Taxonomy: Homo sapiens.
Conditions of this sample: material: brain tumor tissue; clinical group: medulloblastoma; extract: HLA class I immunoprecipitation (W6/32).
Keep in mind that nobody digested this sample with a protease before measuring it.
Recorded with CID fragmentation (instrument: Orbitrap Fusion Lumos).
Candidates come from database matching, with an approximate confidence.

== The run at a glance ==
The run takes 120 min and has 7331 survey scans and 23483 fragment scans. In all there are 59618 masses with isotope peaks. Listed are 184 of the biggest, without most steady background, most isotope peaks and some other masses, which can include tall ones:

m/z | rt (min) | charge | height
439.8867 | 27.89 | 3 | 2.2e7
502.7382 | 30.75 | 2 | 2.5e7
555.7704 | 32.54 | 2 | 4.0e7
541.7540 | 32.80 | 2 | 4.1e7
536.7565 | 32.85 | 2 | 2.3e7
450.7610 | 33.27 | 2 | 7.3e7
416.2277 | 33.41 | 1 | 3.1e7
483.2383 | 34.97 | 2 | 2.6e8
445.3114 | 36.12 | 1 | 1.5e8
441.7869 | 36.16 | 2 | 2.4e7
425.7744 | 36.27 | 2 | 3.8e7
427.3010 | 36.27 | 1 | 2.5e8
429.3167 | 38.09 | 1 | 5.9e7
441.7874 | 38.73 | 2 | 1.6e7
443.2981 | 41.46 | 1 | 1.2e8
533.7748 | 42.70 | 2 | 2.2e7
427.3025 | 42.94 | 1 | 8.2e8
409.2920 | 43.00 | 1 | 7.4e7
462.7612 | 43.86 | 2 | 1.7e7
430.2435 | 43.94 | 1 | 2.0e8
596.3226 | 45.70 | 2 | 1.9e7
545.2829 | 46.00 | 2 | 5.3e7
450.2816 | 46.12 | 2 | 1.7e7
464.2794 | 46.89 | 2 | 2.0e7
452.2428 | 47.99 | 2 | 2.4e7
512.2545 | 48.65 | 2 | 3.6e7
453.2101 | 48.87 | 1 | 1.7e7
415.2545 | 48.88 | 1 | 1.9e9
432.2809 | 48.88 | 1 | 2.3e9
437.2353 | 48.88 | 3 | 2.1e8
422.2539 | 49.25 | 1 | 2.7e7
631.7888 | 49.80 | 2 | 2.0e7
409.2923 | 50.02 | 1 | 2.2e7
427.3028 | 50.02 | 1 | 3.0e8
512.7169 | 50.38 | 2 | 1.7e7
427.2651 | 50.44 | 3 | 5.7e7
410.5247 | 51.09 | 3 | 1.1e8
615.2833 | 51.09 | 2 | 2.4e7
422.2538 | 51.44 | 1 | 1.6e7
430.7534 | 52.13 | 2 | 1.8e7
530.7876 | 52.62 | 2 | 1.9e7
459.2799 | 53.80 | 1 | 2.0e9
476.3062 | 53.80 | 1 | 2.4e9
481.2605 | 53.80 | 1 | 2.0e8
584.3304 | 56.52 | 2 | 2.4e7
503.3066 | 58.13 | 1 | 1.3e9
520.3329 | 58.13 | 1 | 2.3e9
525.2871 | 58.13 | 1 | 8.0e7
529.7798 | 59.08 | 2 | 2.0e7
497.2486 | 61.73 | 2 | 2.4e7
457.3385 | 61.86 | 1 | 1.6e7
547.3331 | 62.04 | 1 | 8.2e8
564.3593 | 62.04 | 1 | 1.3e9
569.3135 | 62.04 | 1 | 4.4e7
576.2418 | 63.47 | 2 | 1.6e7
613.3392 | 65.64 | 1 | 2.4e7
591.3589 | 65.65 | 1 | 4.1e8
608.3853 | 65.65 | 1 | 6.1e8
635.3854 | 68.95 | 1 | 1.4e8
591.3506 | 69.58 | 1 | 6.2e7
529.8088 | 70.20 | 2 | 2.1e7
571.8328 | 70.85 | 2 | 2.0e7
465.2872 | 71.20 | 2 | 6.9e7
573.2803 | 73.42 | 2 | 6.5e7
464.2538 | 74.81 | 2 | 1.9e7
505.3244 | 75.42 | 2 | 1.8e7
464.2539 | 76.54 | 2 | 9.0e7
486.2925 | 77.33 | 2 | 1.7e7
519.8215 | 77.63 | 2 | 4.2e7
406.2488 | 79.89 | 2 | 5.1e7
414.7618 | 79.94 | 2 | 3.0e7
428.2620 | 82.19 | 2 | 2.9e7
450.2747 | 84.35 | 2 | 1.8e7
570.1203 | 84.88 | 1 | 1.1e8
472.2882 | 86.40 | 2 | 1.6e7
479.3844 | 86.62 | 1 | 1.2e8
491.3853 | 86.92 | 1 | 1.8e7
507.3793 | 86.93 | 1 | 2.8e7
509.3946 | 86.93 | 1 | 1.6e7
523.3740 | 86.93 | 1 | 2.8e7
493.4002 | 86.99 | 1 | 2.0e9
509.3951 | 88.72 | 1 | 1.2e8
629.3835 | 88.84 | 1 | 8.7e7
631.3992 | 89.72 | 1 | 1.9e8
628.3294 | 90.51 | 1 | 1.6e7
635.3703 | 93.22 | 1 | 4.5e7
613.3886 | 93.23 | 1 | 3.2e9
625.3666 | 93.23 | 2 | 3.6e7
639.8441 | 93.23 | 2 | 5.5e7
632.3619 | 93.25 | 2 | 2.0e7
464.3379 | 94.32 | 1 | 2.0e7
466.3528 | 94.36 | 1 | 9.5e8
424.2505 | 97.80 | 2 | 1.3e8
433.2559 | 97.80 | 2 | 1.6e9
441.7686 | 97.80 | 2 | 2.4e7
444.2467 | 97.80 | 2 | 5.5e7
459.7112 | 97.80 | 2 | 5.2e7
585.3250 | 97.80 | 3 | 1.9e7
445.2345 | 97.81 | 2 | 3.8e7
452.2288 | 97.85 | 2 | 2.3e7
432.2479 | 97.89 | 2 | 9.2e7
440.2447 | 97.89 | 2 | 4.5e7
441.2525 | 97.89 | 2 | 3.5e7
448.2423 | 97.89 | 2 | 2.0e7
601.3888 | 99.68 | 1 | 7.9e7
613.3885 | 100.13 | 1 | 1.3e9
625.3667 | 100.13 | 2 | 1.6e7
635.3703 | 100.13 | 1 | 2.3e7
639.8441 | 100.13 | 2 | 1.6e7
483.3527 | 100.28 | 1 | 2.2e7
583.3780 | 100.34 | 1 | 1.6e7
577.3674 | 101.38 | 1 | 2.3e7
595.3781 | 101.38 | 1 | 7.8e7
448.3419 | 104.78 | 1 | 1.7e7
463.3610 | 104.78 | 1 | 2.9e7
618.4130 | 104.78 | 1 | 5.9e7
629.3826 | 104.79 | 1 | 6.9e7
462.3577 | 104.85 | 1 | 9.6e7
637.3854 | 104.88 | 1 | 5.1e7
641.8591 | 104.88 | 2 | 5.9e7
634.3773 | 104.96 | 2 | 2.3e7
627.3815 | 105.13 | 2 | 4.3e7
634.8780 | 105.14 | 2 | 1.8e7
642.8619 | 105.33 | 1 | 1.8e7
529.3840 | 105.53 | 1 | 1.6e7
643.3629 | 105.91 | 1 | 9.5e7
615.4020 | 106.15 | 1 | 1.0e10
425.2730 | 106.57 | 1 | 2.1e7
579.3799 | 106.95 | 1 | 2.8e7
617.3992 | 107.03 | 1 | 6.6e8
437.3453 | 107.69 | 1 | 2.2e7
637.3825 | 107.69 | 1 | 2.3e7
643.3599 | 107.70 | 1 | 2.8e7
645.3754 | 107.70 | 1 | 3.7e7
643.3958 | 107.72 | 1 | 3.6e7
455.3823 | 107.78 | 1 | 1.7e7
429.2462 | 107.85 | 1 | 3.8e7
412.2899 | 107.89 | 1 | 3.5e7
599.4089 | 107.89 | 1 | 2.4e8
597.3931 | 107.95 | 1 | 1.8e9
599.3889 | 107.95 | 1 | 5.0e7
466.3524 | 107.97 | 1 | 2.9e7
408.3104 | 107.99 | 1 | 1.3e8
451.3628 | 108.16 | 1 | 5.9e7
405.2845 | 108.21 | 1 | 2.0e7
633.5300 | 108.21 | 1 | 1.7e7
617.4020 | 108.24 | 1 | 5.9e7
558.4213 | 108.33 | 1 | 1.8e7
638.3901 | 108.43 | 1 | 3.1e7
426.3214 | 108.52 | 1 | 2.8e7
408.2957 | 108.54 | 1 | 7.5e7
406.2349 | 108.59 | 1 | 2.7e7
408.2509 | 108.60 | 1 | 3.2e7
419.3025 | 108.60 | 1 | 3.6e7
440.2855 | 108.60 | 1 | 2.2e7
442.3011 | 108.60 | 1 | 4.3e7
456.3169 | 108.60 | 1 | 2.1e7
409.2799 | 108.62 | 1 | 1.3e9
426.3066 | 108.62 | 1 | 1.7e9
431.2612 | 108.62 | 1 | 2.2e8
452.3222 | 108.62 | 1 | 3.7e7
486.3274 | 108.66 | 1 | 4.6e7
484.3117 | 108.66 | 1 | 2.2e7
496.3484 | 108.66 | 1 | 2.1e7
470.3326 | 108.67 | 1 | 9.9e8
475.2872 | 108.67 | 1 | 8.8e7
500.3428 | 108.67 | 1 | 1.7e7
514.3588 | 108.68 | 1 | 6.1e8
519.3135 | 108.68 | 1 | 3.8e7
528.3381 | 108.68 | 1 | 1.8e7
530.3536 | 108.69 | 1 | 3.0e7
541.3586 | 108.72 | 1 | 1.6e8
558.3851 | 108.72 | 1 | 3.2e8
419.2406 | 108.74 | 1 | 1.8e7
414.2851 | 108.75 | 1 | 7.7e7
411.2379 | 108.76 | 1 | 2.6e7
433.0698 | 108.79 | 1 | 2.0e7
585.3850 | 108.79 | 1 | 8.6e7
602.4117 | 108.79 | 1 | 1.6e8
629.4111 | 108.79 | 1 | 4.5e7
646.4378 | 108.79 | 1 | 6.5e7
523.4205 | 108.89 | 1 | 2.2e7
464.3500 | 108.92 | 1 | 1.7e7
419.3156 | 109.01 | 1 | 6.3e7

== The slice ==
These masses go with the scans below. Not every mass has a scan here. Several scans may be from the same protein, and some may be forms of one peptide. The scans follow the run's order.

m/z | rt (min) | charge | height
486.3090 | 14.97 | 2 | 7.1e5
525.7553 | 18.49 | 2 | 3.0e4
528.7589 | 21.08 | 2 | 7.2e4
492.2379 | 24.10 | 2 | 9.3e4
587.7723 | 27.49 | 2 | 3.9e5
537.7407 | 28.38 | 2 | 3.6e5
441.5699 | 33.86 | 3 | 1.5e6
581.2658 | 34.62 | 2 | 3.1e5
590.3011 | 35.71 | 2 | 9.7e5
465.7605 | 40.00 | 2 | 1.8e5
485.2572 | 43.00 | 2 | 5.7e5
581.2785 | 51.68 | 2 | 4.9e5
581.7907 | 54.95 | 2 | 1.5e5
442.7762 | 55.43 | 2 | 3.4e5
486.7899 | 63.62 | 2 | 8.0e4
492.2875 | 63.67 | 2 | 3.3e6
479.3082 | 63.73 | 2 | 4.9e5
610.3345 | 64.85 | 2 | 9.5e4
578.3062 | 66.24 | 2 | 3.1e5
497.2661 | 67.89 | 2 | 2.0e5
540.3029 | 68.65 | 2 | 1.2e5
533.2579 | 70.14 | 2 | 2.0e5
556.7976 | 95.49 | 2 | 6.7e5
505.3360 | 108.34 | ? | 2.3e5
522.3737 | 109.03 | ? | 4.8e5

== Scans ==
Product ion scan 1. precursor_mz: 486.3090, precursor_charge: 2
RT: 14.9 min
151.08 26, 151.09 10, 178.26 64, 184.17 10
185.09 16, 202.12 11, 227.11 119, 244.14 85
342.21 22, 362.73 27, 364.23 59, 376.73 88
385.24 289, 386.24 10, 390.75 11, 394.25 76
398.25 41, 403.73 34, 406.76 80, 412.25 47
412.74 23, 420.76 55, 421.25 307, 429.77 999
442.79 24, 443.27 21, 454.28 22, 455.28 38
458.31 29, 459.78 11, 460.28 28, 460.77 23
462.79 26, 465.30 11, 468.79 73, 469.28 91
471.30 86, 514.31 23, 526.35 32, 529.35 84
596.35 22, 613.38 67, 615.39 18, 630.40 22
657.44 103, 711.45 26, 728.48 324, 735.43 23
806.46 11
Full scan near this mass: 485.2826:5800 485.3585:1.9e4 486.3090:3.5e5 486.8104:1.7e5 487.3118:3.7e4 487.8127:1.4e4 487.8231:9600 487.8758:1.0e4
Likeliest peptide: SRAKAVRAL - 0.99
Source protein: Nascent polypeptide-associated complex subunit alpha (NACA, Q13765) (or a close relative)
Ion assignments:
458.31: y4
529.35: y5 +A
657.44: y6 +K
728.48: y7 +A
442.79: y8(2+) +R
244.14: b2 +SR
443.27: b4 +AK
514.31: b5 +A
613.38: b6 +V
385.24: b7(2+) +R
420.76: b8(2+) +A
342.21: y3-17
711.45: y7-17
227.11: b2-17
596.35: b6-17
376.73: b7-17(2+)
412.25: b8-17(2+)
398.25: AVRA internal

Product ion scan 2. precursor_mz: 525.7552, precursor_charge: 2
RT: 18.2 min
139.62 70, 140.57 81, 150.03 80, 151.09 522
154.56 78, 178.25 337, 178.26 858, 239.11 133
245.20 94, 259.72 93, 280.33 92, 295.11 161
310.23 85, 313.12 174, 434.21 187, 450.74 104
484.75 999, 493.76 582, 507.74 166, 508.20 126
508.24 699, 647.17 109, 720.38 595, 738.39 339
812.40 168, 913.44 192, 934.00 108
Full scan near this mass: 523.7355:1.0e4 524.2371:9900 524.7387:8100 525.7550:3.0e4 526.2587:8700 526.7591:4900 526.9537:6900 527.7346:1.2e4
Likeliest peptide: HTSAVNKM[+15.9949]F - 0.90
Source protein: F-box only protein 4 (FBXO4, Q9UKT5)
Ion assignments:
313.12: y2 +M[+15.9949]F
812.40: y7
913.44: y8 +T
239.11: b2 +HT
738.39: b7
295.11: y2-18
720.38: b7-18
434.21: b8-18(2+)
493.76: parent-64(2+)

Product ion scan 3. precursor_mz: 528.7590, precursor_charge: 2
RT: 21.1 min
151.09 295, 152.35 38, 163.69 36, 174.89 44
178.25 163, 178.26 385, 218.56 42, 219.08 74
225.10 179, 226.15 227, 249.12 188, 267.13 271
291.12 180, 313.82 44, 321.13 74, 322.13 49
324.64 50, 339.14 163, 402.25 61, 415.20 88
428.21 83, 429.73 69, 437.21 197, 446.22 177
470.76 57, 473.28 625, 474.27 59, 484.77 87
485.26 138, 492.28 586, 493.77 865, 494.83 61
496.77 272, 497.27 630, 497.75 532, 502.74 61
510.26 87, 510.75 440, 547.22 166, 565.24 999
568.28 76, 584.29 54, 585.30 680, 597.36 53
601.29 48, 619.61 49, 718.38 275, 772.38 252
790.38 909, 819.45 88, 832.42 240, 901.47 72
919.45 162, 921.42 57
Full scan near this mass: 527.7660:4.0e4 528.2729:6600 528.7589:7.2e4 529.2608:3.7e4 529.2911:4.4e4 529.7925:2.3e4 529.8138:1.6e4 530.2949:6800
Likeliest peptide: HSNPEPKTF - 0.99
Source protein: Kinesin-like protein KIF15 (KIF15, Q9NS87)
Ion assignments:
267.13: y2 +TF
492.28: y4 +PK
718.38: y6 +PE
832.42: y7 +N
919.45: y8 +S
225.10: b2 +HS
339.14: b3 +N
565.24: b5 +PE
790.38: b7 +PK
446.22: b8(2+) +T
249.12: y2-18
474.27: y4-18
321.13: b3-18
547.22: b5-18
772.38: b7-18
437.21: b8-18(2+)
226.15: PK internal

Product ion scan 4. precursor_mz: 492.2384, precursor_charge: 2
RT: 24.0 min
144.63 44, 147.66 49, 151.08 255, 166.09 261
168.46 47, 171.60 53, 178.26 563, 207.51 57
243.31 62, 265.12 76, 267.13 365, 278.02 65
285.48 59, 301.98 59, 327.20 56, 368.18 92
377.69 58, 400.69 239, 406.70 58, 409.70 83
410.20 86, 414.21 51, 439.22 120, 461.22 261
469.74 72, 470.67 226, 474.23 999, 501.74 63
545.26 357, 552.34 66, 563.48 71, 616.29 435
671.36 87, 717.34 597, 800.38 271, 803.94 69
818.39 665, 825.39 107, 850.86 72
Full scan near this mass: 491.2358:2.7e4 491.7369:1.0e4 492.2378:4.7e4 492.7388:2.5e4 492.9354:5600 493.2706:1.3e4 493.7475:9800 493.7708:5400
Likeliest peptide: ASKEEATTF - 0.99
Source protein: Ena/VASP-like protein (EVL, Q9UI08)
Ion assignments:
166.09: y1 +F
267.13: y2 +T
368.18: y3 +T
439.22: y4 +A
825.39: y7 +KEE
545.26: b5
616.29: b6 +A
717.34: b7 +T
818.39: b8 +T
409.70: b8(2+)
800.38: b8-18
400.69: b8-18(2+)

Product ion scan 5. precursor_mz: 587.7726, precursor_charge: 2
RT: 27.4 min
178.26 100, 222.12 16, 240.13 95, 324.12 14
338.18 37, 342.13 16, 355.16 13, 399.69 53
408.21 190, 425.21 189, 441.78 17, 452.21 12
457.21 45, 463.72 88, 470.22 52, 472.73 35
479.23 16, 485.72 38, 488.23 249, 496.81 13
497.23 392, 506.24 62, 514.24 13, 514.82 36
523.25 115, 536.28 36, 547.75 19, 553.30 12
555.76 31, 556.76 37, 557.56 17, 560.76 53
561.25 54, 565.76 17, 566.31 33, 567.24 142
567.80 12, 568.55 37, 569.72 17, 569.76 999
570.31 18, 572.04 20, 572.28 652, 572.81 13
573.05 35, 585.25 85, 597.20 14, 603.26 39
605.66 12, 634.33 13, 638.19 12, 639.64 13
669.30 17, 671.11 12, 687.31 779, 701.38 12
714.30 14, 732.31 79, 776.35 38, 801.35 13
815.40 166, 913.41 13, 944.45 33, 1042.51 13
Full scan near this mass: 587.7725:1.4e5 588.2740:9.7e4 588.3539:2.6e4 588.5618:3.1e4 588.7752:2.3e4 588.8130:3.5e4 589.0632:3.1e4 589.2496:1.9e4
Likeliest peptide: ETEKDFSRY - 0.99
Source protein: RNA helicase aquarius (AQR, O60306)
Ion assignments:
338.18: y2 +RY
425.21: y3 +S
572.28: y4 +F
687.31: y5 +D
815.40: y6 +K
408.21: y6(2+)
944.45: y7 +E
472.73: y7(2+)
523.25: y8(2+) +T
488.23: b4
603.26: b5 +D
497.23: b8(2+) +FSR
669.30: y5-18
399.69: y6-17(2+)
463.72: y7-18(2+)
514.24: y8-18(2+)
342.13: b3-18
470.22: b4-18
585.25: b5-18
732.31: b6-18
506.24: DFSR internal

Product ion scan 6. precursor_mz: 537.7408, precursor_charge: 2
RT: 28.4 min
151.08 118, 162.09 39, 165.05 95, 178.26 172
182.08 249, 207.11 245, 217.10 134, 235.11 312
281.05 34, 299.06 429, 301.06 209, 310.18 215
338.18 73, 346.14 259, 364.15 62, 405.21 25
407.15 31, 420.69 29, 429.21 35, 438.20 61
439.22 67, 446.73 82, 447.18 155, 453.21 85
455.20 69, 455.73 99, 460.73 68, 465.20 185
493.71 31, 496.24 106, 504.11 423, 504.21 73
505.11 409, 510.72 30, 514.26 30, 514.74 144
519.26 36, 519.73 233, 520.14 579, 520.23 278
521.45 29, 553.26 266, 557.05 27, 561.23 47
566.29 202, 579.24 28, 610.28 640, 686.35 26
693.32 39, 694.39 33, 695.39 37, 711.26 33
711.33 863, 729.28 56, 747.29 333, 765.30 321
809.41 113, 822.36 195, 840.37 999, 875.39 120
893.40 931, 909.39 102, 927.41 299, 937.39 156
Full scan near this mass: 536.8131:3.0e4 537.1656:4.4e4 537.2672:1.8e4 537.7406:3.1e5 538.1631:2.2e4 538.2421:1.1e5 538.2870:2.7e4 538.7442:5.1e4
Likeliest peptide: FSETGGGEKY - 0.99
Source protein: Cytoplasmic dynein 2 heavy chain 1 (DYNC2H1, Q8NCM8)
Ion assignments:
182.08: y1 +Y
310.18: y2 +K
439.22: y3 +E
496.24: y4 +G
553.26: y5 +G
610.28: y6 +G
711.33: y7 +T
840.37: y8 +E
420.69: y8(2+)
927.41: y9 +S
235.11: b2 +FS
364.15: b3 +E
465.20: b4 +T
579.24: b6 +GG
765.30: b8 +GE
893.40: b9 +K
693.32: y7-18
822.36: y8-18
909.39: y9-18
455.20: y9-18(2+)
217.10: b2-18
346.14: b3-18
447.18: b4-18
504.21: b5-18
561.23: b6-18
747.29: b8-18
875.39: b9-18
438.20: b9-18(2+)
207.11: a2

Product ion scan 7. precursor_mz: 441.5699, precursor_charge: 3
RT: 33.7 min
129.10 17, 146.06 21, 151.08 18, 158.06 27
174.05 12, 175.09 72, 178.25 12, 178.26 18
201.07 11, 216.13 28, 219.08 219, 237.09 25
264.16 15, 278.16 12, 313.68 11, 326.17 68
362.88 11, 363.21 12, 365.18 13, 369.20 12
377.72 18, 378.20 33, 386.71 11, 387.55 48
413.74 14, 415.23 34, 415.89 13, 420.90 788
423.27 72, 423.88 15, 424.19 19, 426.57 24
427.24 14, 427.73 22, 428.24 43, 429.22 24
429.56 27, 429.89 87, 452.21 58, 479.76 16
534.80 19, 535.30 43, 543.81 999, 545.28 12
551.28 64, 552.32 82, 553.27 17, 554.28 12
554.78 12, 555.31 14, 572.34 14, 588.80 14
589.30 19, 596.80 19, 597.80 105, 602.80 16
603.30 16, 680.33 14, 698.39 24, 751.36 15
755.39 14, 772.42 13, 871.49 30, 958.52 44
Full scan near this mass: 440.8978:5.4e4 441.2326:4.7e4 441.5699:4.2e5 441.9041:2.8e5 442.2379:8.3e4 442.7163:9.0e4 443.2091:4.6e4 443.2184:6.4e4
Likeliest peptide: no reliable match

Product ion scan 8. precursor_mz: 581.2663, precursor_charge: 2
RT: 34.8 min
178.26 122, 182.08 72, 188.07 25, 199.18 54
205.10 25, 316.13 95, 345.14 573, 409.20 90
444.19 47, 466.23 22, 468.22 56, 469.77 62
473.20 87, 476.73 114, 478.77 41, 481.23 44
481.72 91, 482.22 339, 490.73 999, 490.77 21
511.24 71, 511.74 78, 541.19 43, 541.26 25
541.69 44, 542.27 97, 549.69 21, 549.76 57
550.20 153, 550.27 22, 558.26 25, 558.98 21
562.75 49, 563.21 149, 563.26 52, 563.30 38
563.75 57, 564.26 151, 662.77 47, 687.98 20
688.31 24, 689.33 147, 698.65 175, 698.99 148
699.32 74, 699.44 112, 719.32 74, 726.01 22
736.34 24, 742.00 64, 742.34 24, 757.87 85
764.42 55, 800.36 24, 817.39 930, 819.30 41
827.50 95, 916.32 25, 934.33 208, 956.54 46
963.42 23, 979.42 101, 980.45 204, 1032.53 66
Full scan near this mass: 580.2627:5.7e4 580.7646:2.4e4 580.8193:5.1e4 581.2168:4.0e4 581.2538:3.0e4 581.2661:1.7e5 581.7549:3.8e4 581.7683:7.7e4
Likeliest peptide: M[+15.9949]ADKNIQYY - 0.90
Source protein: Sorting nexin-30 (SNX30, Q5VWJ9)
Ion assignments:
182.08: y1 +Y
345.14: y2 +Y
473.20: y3 +Q
689.33: b6
817.39: b7 +Q
409.20: b7(2+)
980.45: b8 +Y
490.73: b8(2+)
444.19: b4-18
800.36: b7-17
963.42: b8-17
481.72: b8-18(2+)
482.22: b8-17(2+)
Probable co-eluting peptide: KTKEVIQEW (2+, m/z 580.82): y1 205.10, b6 699.44, b7 827.50, b8 956.54, y8 1032.53

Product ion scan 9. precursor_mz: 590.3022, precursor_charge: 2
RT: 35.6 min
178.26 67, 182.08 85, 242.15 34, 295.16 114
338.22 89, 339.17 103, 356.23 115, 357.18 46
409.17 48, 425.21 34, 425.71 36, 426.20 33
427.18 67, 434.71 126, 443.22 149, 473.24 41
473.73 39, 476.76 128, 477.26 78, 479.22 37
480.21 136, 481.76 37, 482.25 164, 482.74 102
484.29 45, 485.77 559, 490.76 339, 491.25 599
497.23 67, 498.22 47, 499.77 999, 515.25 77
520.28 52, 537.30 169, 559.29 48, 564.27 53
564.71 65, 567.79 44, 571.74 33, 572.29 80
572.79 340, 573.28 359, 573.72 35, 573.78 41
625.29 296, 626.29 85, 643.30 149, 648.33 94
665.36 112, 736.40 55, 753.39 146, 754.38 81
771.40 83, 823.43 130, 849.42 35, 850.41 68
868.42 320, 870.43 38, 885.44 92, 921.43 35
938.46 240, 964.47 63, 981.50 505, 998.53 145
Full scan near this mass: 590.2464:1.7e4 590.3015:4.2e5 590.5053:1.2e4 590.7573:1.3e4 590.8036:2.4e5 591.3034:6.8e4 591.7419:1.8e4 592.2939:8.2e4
Likeliest peptide: QLDSAQKNLY - 0.99
Source protein: KRAB domain-containing protein 4 (KRBOX4, Q5JUW0) (or a close relative)
Ion assignments:
182.08: y1 +Y
295.16: y2 +L
537.30: y4 +KN
665.36: y5 +Q
736.40: y6 +A
823.43: y7 +S
938.46: y8 +D
242.15: b2 +QL
357.18: b3 +D
515.25: b5 +SA
643.30: b6 +Q
771.40: b7 +K
885.44: b8 +N
443.22: b8(2+)
998.53: b9 +L
499.77: b9(2+)
520.28: y4-17
648.33: y5-17
921.43: y8-17
339.17: b3-18
426.20: b4-18
427.18: b4-17
497.23: b5-18
498.22: b5-17
625.29: b6-18
753.39: b7-18
868.42: b8-17
434.71: b8-17(2+)
981.50: b9-17
490.76: b9-18(2+)
491.25: b9-17(2+)
356.23: KNL internal
484.29: QKNL internal

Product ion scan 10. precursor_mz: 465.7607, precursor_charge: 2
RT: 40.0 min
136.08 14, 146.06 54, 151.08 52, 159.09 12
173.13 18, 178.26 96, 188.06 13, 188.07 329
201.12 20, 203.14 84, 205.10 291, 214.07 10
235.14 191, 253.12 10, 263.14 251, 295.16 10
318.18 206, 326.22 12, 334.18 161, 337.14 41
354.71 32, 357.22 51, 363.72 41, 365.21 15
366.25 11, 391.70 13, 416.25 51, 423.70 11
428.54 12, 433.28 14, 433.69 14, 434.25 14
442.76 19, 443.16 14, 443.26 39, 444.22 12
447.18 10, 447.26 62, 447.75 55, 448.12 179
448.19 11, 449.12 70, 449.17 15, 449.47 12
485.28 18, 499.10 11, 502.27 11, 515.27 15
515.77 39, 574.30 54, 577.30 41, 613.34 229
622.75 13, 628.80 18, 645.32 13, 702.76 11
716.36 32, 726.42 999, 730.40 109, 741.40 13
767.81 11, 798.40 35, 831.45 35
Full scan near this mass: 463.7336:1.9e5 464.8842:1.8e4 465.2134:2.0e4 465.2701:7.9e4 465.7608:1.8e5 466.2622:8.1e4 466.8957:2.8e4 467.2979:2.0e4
Likeliest peptide: VTRQGALW - 0.99
Source protein: Mitochondrial import inner membrane translocase subunit Tim23B (TIMM23B, Q5SRD1) (or a close relative)
Ion assignments:
205.10: y1 +W
318.18: y2 +L
574.30: y5 +QGA
730.40: y6 +R
831.45: y7 +T
201.12: b2 +VT
357.22: b3 +R
485.28: b4 +Q
613.34: b6 +GA
726.42: b7 +L
363.72: b7(2+)
354.71: b7-18(2+)
173.13: a2
159.09: imm(W)

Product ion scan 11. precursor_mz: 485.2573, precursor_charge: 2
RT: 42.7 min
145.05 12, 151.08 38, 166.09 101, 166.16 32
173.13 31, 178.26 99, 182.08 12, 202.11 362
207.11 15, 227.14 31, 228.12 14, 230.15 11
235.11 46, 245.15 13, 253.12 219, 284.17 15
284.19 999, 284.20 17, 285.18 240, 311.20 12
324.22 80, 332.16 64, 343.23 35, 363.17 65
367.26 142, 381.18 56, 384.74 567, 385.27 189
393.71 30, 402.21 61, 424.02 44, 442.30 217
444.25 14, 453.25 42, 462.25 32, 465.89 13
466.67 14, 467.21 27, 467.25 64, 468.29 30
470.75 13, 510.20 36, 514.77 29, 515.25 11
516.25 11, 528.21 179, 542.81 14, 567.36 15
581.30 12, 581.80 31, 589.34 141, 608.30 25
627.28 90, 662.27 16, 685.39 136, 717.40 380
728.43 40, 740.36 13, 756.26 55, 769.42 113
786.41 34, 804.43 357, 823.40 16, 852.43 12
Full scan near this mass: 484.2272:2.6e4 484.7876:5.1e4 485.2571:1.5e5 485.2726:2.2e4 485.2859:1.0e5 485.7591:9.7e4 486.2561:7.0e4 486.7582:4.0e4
Likeliest peptide: KTIVM[+15.9949]GASF - 0.99
Source protein: Transaldolase (TALDO1, P37837)
Ion assignments:
166.09: y1 +F
253.12: y2 +S
381.18: y4 +GA
528.21: y5 +M[+15.9949]
627.28: y6 +V
740.36: y7 +I
230.15: b2 +KT
343.23: b3 +I
442.30: b4 +V
589.34: b5 +M[+15.9949]
717.40: b7 +GA
804.43: b8 +S
235.11: y2-18
363.17: y4-18
510.20: y5-18
823.40: y8-18
786.41: b8-18
393.71: b8-18(2+)

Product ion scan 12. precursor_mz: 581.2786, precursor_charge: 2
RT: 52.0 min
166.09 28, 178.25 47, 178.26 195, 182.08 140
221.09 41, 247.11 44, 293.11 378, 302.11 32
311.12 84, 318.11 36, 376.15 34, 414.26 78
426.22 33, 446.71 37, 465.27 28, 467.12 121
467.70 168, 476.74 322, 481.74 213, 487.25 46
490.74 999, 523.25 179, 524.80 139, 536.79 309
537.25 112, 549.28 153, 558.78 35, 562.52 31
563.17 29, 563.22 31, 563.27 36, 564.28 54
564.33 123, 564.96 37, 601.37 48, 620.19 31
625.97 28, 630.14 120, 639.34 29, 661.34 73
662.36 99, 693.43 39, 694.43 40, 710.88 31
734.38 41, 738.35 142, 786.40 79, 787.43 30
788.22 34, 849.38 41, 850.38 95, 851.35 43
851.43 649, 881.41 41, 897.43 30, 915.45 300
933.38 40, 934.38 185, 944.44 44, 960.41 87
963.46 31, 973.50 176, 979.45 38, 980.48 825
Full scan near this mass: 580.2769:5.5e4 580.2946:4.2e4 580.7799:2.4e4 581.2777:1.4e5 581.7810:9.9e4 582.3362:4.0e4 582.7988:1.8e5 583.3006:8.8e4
Likeliest peptide: VM[+15.9949]EKSFLEY - 0.99
Source protein: Ubiquitin-conjugating enzyme E2 Z (UBE2Z, Q9H832)
Ion assignments:
182.08: y1 +Y
311.12: y2 +E
786.40: y6
915.45: y7 +E
247.11: b2 +VM[+15.9949]
376.15: b3 +E
738.35: b6 +KSF
851.43: b7 +L
426.22: b7(2+)
980.48: b8 +E
490.74: b8(2+)
293.11: y2-18
897.43: y7-18
787.43: b7-64
481.74: b8-18(2+)
549.28: parent-64(2+)

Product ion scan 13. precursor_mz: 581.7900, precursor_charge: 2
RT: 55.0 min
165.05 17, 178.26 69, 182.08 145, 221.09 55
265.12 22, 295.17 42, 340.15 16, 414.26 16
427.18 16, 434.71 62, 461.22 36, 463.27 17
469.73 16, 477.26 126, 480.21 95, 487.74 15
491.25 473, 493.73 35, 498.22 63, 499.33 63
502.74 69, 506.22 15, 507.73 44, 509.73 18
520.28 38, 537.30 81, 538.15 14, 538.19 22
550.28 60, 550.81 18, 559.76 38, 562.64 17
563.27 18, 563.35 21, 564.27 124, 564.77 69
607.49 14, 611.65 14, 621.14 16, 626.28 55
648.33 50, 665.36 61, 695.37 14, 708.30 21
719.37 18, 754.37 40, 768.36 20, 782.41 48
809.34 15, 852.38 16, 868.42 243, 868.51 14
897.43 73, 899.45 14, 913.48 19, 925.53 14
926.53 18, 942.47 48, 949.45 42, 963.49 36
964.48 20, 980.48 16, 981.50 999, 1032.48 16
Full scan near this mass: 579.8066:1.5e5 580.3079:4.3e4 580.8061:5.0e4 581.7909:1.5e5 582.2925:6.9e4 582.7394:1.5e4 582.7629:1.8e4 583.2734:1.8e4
Relative to scan 9, this peptide measures about 17.02 Da lighter. Shared peaks include scan 9's y1, y2, y4 and y5. Shifted by that mass: scan 9's b3 to 340.15, b5 to 498.22, b6 to 626.28, b7 to 754.37, b8 to 868.42.
Likeliest peptide: [-17.0265]-QLDSAQKNLY - 0.99
Source protein: KRAB domain-containing protein 4 (KRBOX4, Q5JUW0) (or a close relative)
Ion assignments:
182.08: y1 +Y
295.17: y2 +L
537.30: y4 +KN
665.36: y5 +Q
469.73: y8(2+) +DSA
340.15: b3 +[-17.0265]-QLD
427.18: b4 +S
498.22: b5 +A
626.28: b6 +Q
754.37: b7 +K
868.42: b8 +N
434.71: b8(2+)
981.50: b9 +L
491.25: b9(2+)
520.28: y4-17
648.33: y5-17
719.37: y6-17
461.22: y8-17(2+)
480.21: b5-18
963.49: b9-18
964.48: b9-17

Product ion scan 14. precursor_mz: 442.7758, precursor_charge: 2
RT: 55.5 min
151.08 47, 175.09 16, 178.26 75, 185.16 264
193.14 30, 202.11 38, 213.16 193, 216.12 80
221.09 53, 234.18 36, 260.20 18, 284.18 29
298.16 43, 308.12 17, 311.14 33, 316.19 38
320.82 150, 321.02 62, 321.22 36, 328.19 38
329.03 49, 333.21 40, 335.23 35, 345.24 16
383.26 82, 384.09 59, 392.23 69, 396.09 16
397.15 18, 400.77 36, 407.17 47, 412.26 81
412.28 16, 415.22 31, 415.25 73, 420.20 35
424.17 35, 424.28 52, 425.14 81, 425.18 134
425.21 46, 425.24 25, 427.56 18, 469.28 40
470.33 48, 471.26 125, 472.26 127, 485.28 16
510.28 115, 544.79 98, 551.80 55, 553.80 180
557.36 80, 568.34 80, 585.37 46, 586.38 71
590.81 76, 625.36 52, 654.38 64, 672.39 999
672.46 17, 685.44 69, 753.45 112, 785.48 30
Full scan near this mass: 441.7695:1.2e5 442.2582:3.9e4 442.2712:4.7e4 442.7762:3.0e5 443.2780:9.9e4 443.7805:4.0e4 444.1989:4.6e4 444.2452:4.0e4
Likeliest peptide: VIDSPLKL - 0.95
Source protein: Phospholipid transfer protein (PLTP, P55058)
Ion assignments:
260.20: y2 +KL
470.33: y4 +PL
557.36: y5 +S
672.39: y6 +D
785.48: y7 +I
213.16: b2 +VI
328.19: b3 +D
415.22: b4 +S
625.36: b6 +PL
753.45: b7 +K
654.38: y6-18
185.16: a2
Probable co-eluting peptide: VLQGAVPTV (2+, m/z 442.27): y3 316.19, y4 415.25, b5 469.28, b6 568.34

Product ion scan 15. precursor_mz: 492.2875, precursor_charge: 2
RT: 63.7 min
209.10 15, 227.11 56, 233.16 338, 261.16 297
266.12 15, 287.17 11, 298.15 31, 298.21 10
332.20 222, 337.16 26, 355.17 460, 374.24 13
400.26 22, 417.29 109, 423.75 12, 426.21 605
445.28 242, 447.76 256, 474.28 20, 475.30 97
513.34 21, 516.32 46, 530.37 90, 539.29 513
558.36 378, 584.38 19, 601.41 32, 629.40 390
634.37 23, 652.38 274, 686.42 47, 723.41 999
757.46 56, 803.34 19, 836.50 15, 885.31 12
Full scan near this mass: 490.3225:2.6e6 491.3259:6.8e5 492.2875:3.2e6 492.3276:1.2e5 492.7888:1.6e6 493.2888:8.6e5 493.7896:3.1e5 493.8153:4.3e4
Likeliest peptide: FLALLAGAHA - 0.99
Source protein: Phospholipid transfer protein (PLTP, P55058)
Ion assignments:
227.11: y2 +HA
298.15: y3 +A
355.17: y4 +G
426.21: y5 +A
539.29: y6 +L
652.38: y7 +L
723.41: y8 +A
836.50: y9 +L
261.16: b2 +FL
332.20: b3 +A
445.28: b4 +L
558.36: b5 +L
629.40: b6 +A
686.42: b7 +G
757.46: b8 +A
447.76: b9(2+) +H
209.10: y2-18
337.16: y4-18
233.16: a2
417.29: a4
530.37: a5
601.41: a6
266.12: GAH internal
298.21: LAL internal

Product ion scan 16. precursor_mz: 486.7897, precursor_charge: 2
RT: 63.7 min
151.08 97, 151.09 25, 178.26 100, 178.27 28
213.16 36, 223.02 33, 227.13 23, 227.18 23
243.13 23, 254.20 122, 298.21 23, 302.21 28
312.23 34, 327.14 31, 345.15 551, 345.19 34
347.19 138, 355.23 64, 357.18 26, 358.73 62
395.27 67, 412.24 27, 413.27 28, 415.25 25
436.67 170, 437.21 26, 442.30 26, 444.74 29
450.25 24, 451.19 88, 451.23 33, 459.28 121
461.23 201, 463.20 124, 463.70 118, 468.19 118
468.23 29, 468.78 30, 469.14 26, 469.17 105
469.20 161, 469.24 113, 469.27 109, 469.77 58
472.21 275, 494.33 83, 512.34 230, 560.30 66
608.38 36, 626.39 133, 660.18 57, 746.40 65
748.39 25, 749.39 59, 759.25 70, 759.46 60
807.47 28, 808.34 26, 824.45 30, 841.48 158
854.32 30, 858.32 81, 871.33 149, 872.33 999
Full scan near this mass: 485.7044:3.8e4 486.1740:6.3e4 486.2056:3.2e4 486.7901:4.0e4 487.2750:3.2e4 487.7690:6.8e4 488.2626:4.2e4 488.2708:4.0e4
Likeliest peptide: ILSVVNSQL - 0.99
Source protein: Protein associated with UVRAG as autophagy enhancer (RUBCNL, Q9H714)
Ion assignments:
347.19: y3 +SQL
461.23: y4 +N
560.30: y5 +V
746.40: y7 +SV
227.18: b2 +IL
413.27: b4 +SV
512.34: b5 +V
626.39: b6 +N
841.48: b8 +SQ
243.13: y2-17
395.27: b4-18
494.33: b5-18
608.38: b6-18
824.45: b8-17

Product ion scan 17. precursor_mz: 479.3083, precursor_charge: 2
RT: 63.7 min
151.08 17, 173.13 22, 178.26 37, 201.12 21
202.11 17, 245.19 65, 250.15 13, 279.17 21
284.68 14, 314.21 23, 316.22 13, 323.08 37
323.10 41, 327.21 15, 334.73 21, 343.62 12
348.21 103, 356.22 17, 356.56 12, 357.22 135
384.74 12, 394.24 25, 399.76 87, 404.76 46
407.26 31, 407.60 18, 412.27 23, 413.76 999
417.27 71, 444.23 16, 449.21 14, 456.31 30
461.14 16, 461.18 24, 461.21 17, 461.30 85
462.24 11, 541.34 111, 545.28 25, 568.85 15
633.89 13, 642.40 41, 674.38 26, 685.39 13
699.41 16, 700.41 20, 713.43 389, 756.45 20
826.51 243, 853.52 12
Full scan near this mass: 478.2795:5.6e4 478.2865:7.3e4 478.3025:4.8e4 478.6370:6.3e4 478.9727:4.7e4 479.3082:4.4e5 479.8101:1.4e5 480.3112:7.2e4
Likeliest peptide: RTVALTALL - 0.99
Source protein: HLA class II histocompatibility antigen, DP beta 1 chain (HLA-DPB1, P04440)
Ion assignments:
245.19: y2 +LL
316.22: y3 +A
417.27: y4 +T
541.34: b5
713.43: b7 +TA
826.51: b8 +L
413.76: b8(2+)
348.21: b7-18(2+)
404.76: b8-18(2+)
173.13: TV-28 internal
201.12: TV internal

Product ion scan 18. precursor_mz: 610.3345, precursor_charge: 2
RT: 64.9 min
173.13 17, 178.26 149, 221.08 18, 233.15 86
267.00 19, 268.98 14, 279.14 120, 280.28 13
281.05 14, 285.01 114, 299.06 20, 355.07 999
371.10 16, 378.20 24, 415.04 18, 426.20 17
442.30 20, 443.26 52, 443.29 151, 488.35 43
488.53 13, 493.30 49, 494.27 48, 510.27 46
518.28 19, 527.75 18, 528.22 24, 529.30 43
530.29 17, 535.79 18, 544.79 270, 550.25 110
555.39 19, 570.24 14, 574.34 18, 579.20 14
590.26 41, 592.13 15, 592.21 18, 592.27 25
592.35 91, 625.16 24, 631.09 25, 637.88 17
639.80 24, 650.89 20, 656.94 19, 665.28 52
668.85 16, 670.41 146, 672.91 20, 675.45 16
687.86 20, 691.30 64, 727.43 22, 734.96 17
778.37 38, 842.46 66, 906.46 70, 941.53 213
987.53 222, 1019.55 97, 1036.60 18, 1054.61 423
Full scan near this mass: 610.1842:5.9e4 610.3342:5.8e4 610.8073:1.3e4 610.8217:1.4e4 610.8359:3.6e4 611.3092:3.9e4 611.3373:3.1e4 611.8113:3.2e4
Likeliest peptide: SILKLDGDVLM[+15.9949] - 0.99
Source protein: Protein LLP homolog (LLPH, Q9BRT6)
Ion assignments:
279.14: y2 +LM[+15.9949]
378.20: y3 +V
550.25: y5 +GD
665.28: y6 +D
778.37: y7 +L
906.46: y8 +K
1019.55: y9 +L
510.27: y9(2+)
555.39: b5
670.41: b6 +D
727.43: b7 +G
842.46: b8 +D
941.53: b9 +V
1054.61: b10 +L
1036.60: b10-18
173.13: a2

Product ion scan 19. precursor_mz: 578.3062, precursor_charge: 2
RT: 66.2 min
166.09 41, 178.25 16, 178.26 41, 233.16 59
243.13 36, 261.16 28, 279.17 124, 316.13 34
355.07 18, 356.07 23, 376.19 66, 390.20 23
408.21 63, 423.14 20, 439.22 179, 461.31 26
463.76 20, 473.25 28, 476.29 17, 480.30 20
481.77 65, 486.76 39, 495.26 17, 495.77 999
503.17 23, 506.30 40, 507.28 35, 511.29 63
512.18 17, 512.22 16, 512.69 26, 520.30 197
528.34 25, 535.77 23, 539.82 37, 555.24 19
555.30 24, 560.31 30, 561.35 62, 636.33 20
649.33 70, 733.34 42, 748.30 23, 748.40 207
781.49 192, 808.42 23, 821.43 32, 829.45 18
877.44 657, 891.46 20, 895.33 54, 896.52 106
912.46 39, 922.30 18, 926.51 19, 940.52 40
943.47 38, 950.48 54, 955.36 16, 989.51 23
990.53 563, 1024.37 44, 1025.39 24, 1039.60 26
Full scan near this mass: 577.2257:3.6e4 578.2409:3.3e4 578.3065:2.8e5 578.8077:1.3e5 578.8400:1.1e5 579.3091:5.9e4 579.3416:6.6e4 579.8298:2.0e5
Likeliest peptide: RTYVEVELF - 0.99
Source protein: 1-phosphatidylinositol 4,5-bisphosphate phosphodiesterase beta-2 (PLCB2, Q00722)
Ion assignments:
166.09: y1 +F
279.17: y2 +L
408.21: y3 +E
507.28: y4 +V
636.33: y5 +E
649.33: b5
748.40: b6 +V
877.44: b7 +E
439.22: b7(2+)
990.53: b8 +L
495.77: b8(2+)
261.16: y2-18
390.20: y3-18
486.76: b8-18(2+)
243.13: EL internal

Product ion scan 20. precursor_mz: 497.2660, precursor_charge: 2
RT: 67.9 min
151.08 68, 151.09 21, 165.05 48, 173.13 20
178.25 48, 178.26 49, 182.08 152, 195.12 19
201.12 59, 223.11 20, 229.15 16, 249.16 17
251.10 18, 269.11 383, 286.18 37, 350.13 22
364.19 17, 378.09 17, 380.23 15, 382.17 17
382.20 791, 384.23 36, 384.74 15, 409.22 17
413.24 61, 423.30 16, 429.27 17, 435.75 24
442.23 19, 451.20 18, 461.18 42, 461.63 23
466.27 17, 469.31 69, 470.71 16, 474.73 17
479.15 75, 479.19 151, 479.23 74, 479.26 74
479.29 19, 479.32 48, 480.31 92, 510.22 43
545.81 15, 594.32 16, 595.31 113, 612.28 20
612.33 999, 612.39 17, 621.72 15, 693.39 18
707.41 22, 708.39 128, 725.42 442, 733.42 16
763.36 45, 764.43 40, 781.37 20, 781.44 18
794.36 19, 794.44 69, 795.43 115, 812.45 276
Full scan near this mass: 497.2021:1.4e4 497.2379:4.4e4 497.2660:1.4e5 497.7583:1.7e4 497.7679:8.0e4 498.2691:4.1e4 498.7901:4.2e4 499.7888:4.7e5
Likeliest peptide: VLDNGILSY - 0.99
Source protein: Pleckstrin homology domain-containing family A member 3 (PLEKHA3, Q9HB20)
Ion assignments:
182.08: y1 +Y
269.11: y2 +S
382.20: y3 +L
781.37: y7
442.23: b4
612.33: b6 +GI
725.42: b7 +L
812.45: b8 +S
251.10: y2-18
364.19: y3-18
763.36: y7-18
594.32: b6-18
595.31: b6-17
707.41: b7-18
708.39: b7-17
794.44: b8-18
795.43: b8-17
173.13: LS-28 internal
201.12: LS internal

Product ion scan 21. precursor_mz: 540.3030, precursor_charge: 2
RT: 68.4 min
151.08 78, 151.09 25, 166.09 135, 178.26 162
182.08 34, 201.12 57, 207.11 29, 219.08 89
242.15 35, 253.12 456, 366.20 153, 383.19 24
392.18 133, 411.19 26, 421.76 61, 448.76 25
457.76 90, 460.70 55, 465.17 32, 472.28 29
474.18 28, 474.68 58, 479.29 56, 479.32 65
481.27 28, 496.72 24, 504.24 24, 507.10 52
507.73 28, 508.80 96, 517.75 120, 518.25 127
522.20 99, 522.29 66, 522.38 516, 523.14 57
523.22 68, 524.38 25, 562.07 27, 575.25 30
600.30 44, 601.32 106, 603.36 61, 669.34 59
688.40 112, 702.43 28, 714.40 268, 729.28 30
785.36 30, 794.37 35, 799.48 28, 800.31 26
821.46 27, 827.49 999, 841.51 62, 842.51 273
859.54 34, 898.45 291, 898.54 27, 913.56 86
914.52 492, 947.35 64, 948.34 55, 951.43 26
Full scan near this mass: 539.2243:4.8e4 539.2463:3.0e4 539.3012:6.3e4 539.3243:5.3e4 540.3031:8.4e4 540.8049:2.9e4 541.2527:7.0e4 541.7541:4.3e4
Likeliest peptide: KTIEEIISF - 0.80 or ISDTIAIISF - 0.05
The evidence is split between these peptides.
Ion assignments, assuming the first:
166.09: y1 +F
253.12: y2 +S
366.20: y3 +I
479.29: y4 +I
472.28: b4
601.32: b5 +E
714.40: b6 +I
827.49: b7 +I
914.52: b8 +S
457.76: b8(2+)
448.76: b8-18(2+)
201.12: IS internal

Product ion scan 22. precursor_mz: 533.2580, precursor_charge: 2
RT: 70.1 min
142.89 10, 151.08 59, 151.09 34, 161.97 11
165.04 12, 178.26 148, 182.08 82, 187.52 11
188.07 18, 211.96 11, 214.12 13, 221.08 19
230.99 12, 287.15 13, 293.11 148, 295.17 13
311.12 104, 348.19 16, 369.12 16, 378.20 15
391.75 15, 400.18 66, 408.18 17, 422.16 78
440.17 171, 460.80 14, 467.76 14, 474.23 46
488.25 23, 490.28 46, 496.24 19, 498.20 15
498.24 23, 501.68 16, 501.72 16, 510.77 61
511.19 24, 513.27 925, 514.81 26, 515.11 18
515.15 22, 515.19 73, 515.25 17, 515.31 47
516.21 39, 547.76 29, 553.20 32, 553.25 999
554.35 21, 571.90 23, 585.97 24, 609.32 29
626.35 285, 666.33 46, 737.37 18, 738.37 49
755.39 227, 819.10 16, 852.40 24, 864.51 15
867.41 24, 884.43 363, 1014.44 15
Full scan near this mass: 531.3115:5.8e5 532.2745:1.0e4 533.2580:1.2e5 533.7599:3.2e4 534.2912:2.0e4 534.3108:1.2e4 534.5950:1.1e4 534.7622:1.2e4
Likeliest peptide: NVDAILEEY - 0.99
Source protein: Mortality factor 4-like protein 2 (MORF4L2, Q15014)
Ion assignments:
182.08: y1 +Y
311.12: y2 +E
440.17: y3 +E
553.25: y4 +L
666.33: y5 +I
737.37: y6 +A
852.40: y7 +D
214.12: b2 +NV
400.18: b4 +DA
513.27: b5 +I
626.35: b6 +L
755.39: b7 +E
884.43: b8 +E
293.11: y2-18
422.16: y3-18
496.24: b5-17
609.32: b6-17
738.37: b7-17
867.41: b8-17

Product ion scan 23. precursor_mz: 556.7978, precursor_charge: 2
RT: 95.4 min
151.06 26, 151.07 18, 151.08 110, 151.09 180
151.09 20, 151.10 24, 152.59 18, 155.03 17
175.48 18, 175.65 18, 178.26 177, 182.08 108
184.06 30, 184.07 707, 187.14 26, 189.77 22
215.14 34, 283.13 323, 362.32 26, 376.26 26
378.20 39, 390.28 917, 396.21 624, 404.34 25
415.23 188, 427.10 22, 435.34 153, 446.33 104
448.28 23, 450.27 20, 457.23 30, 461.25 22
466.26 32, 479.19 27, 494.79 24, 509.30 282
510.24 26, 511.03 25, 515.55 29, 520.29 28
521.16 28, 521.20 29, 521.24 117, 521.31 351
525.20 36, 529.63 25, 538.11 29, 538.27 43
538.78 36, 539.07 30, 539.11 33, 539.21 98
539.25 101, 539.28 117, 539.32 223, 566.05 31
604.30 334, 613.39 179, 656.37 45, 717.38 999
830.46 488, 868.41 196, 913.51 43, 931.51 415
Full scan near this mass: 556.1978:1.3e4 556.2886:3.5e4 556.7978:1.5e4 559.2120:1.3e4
Likeliest peptide: LLDDFLLTY - 0.99
Source protein: Rap guanine nucleotide exchange factor 5 (RAPGEF5, Q92565)
Ion assignments:
182.08: y1 +Y
283.13: y2 +T
396.21: y3 +L
509.30: y4 +L
656.37: y5 +F
457.23: b4
604.30: b5 +F
717.38: b6 +L
830.46: b7 +L
931.51: b8 +T
378.20: y3-18
868.41: y7-18
913.51: b8-18
187.14: LT-28 internal
215.14: LT internal

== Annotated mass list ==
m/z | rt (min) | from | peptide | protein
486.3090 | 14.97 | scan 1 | SRAKAVRAL | NACA (or a close relative)
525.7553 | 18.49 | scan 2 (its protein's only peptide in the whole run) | HTSAVNKM[+15.9949]F | FBXO4 (rests on one peptide)
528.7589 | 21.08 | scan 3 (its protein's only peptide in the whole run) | HSNPEPKTF | KIF15 (rests on one peptide)
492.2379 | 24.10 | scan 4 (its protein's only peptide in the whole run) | ASKEEATTF | EVL (rests on one peptide)
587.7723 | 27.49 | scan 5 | ETEKDFSRY | AQR
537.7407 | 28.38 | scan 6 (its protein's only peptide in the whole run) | FSETGGGEKY | DYNC2H1 (rests on one peptide)
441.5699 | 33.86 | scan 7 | unknown | -
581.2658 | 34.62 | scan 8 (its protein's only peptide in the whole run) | M[+15.9949]ADKNIQYY | SNX30 (rests on one peptide)
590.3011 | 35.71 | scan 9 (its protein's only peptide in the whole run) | QLDSAQKNLY | KRBOX4 (or a close relative) (rests on one peptide)
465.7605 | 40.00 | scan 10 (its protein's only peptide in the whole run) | VTRQGALW | TIMM23B (or a close relative) (rests on one peptide)
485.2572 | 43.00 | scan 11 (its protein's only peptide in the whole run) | KTIVM[+15.9949]GASF | TALDO1 (rests on one peptide)
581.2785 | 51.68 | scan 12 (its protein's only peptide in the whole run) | VM[+15.9949]EKSFLEY | UBE2Z (rests on one peptide)
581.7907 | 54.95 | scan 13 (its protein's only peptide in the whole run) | [-17.0265]-QLDSAQKNLY | KRBOX4 (or a close relative) (rests on one peptide)
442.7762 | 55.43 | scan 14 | VIDSPLKL | PLTP
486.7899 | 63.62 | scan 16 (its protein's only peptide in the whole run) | ILSVVNSQL | RUBCNL (rests on one peptide)
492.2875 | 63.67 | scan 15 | FLALLAGAHA | PLTP
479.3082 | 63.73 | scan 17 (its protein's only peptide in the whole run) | RTVALTALL | HLA-DPB1 (rests on one peptide)
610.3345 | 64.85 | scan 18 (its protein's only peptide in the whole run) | SILKLDGDVLM[+15.9949] | LLPH (rests on one peptide)
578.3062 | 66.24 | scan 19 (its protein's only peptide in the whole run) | RTYVEVELF | PLCB2 (rests on one peptide)
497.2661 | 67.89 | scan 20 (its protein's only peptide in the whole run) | VLDNGILSY | PLEKHA3 (rests on one peptide)
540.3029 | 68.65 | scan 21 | KTIEEIISF (uncertain) | -
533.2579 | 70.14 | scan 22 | NVDAILEEY | MORF4L2
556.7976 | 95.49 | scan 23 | LLDDFLLTY | RAPGEF5
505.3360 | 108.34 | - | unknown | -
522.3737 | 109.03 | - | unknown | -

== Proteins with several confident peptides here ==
- Scans 14 and 15: 2 peptides of Phospholipid transfer protein (PLTP, P55058). These scans cover residues 8-17 and 318-325 of its 493 residues.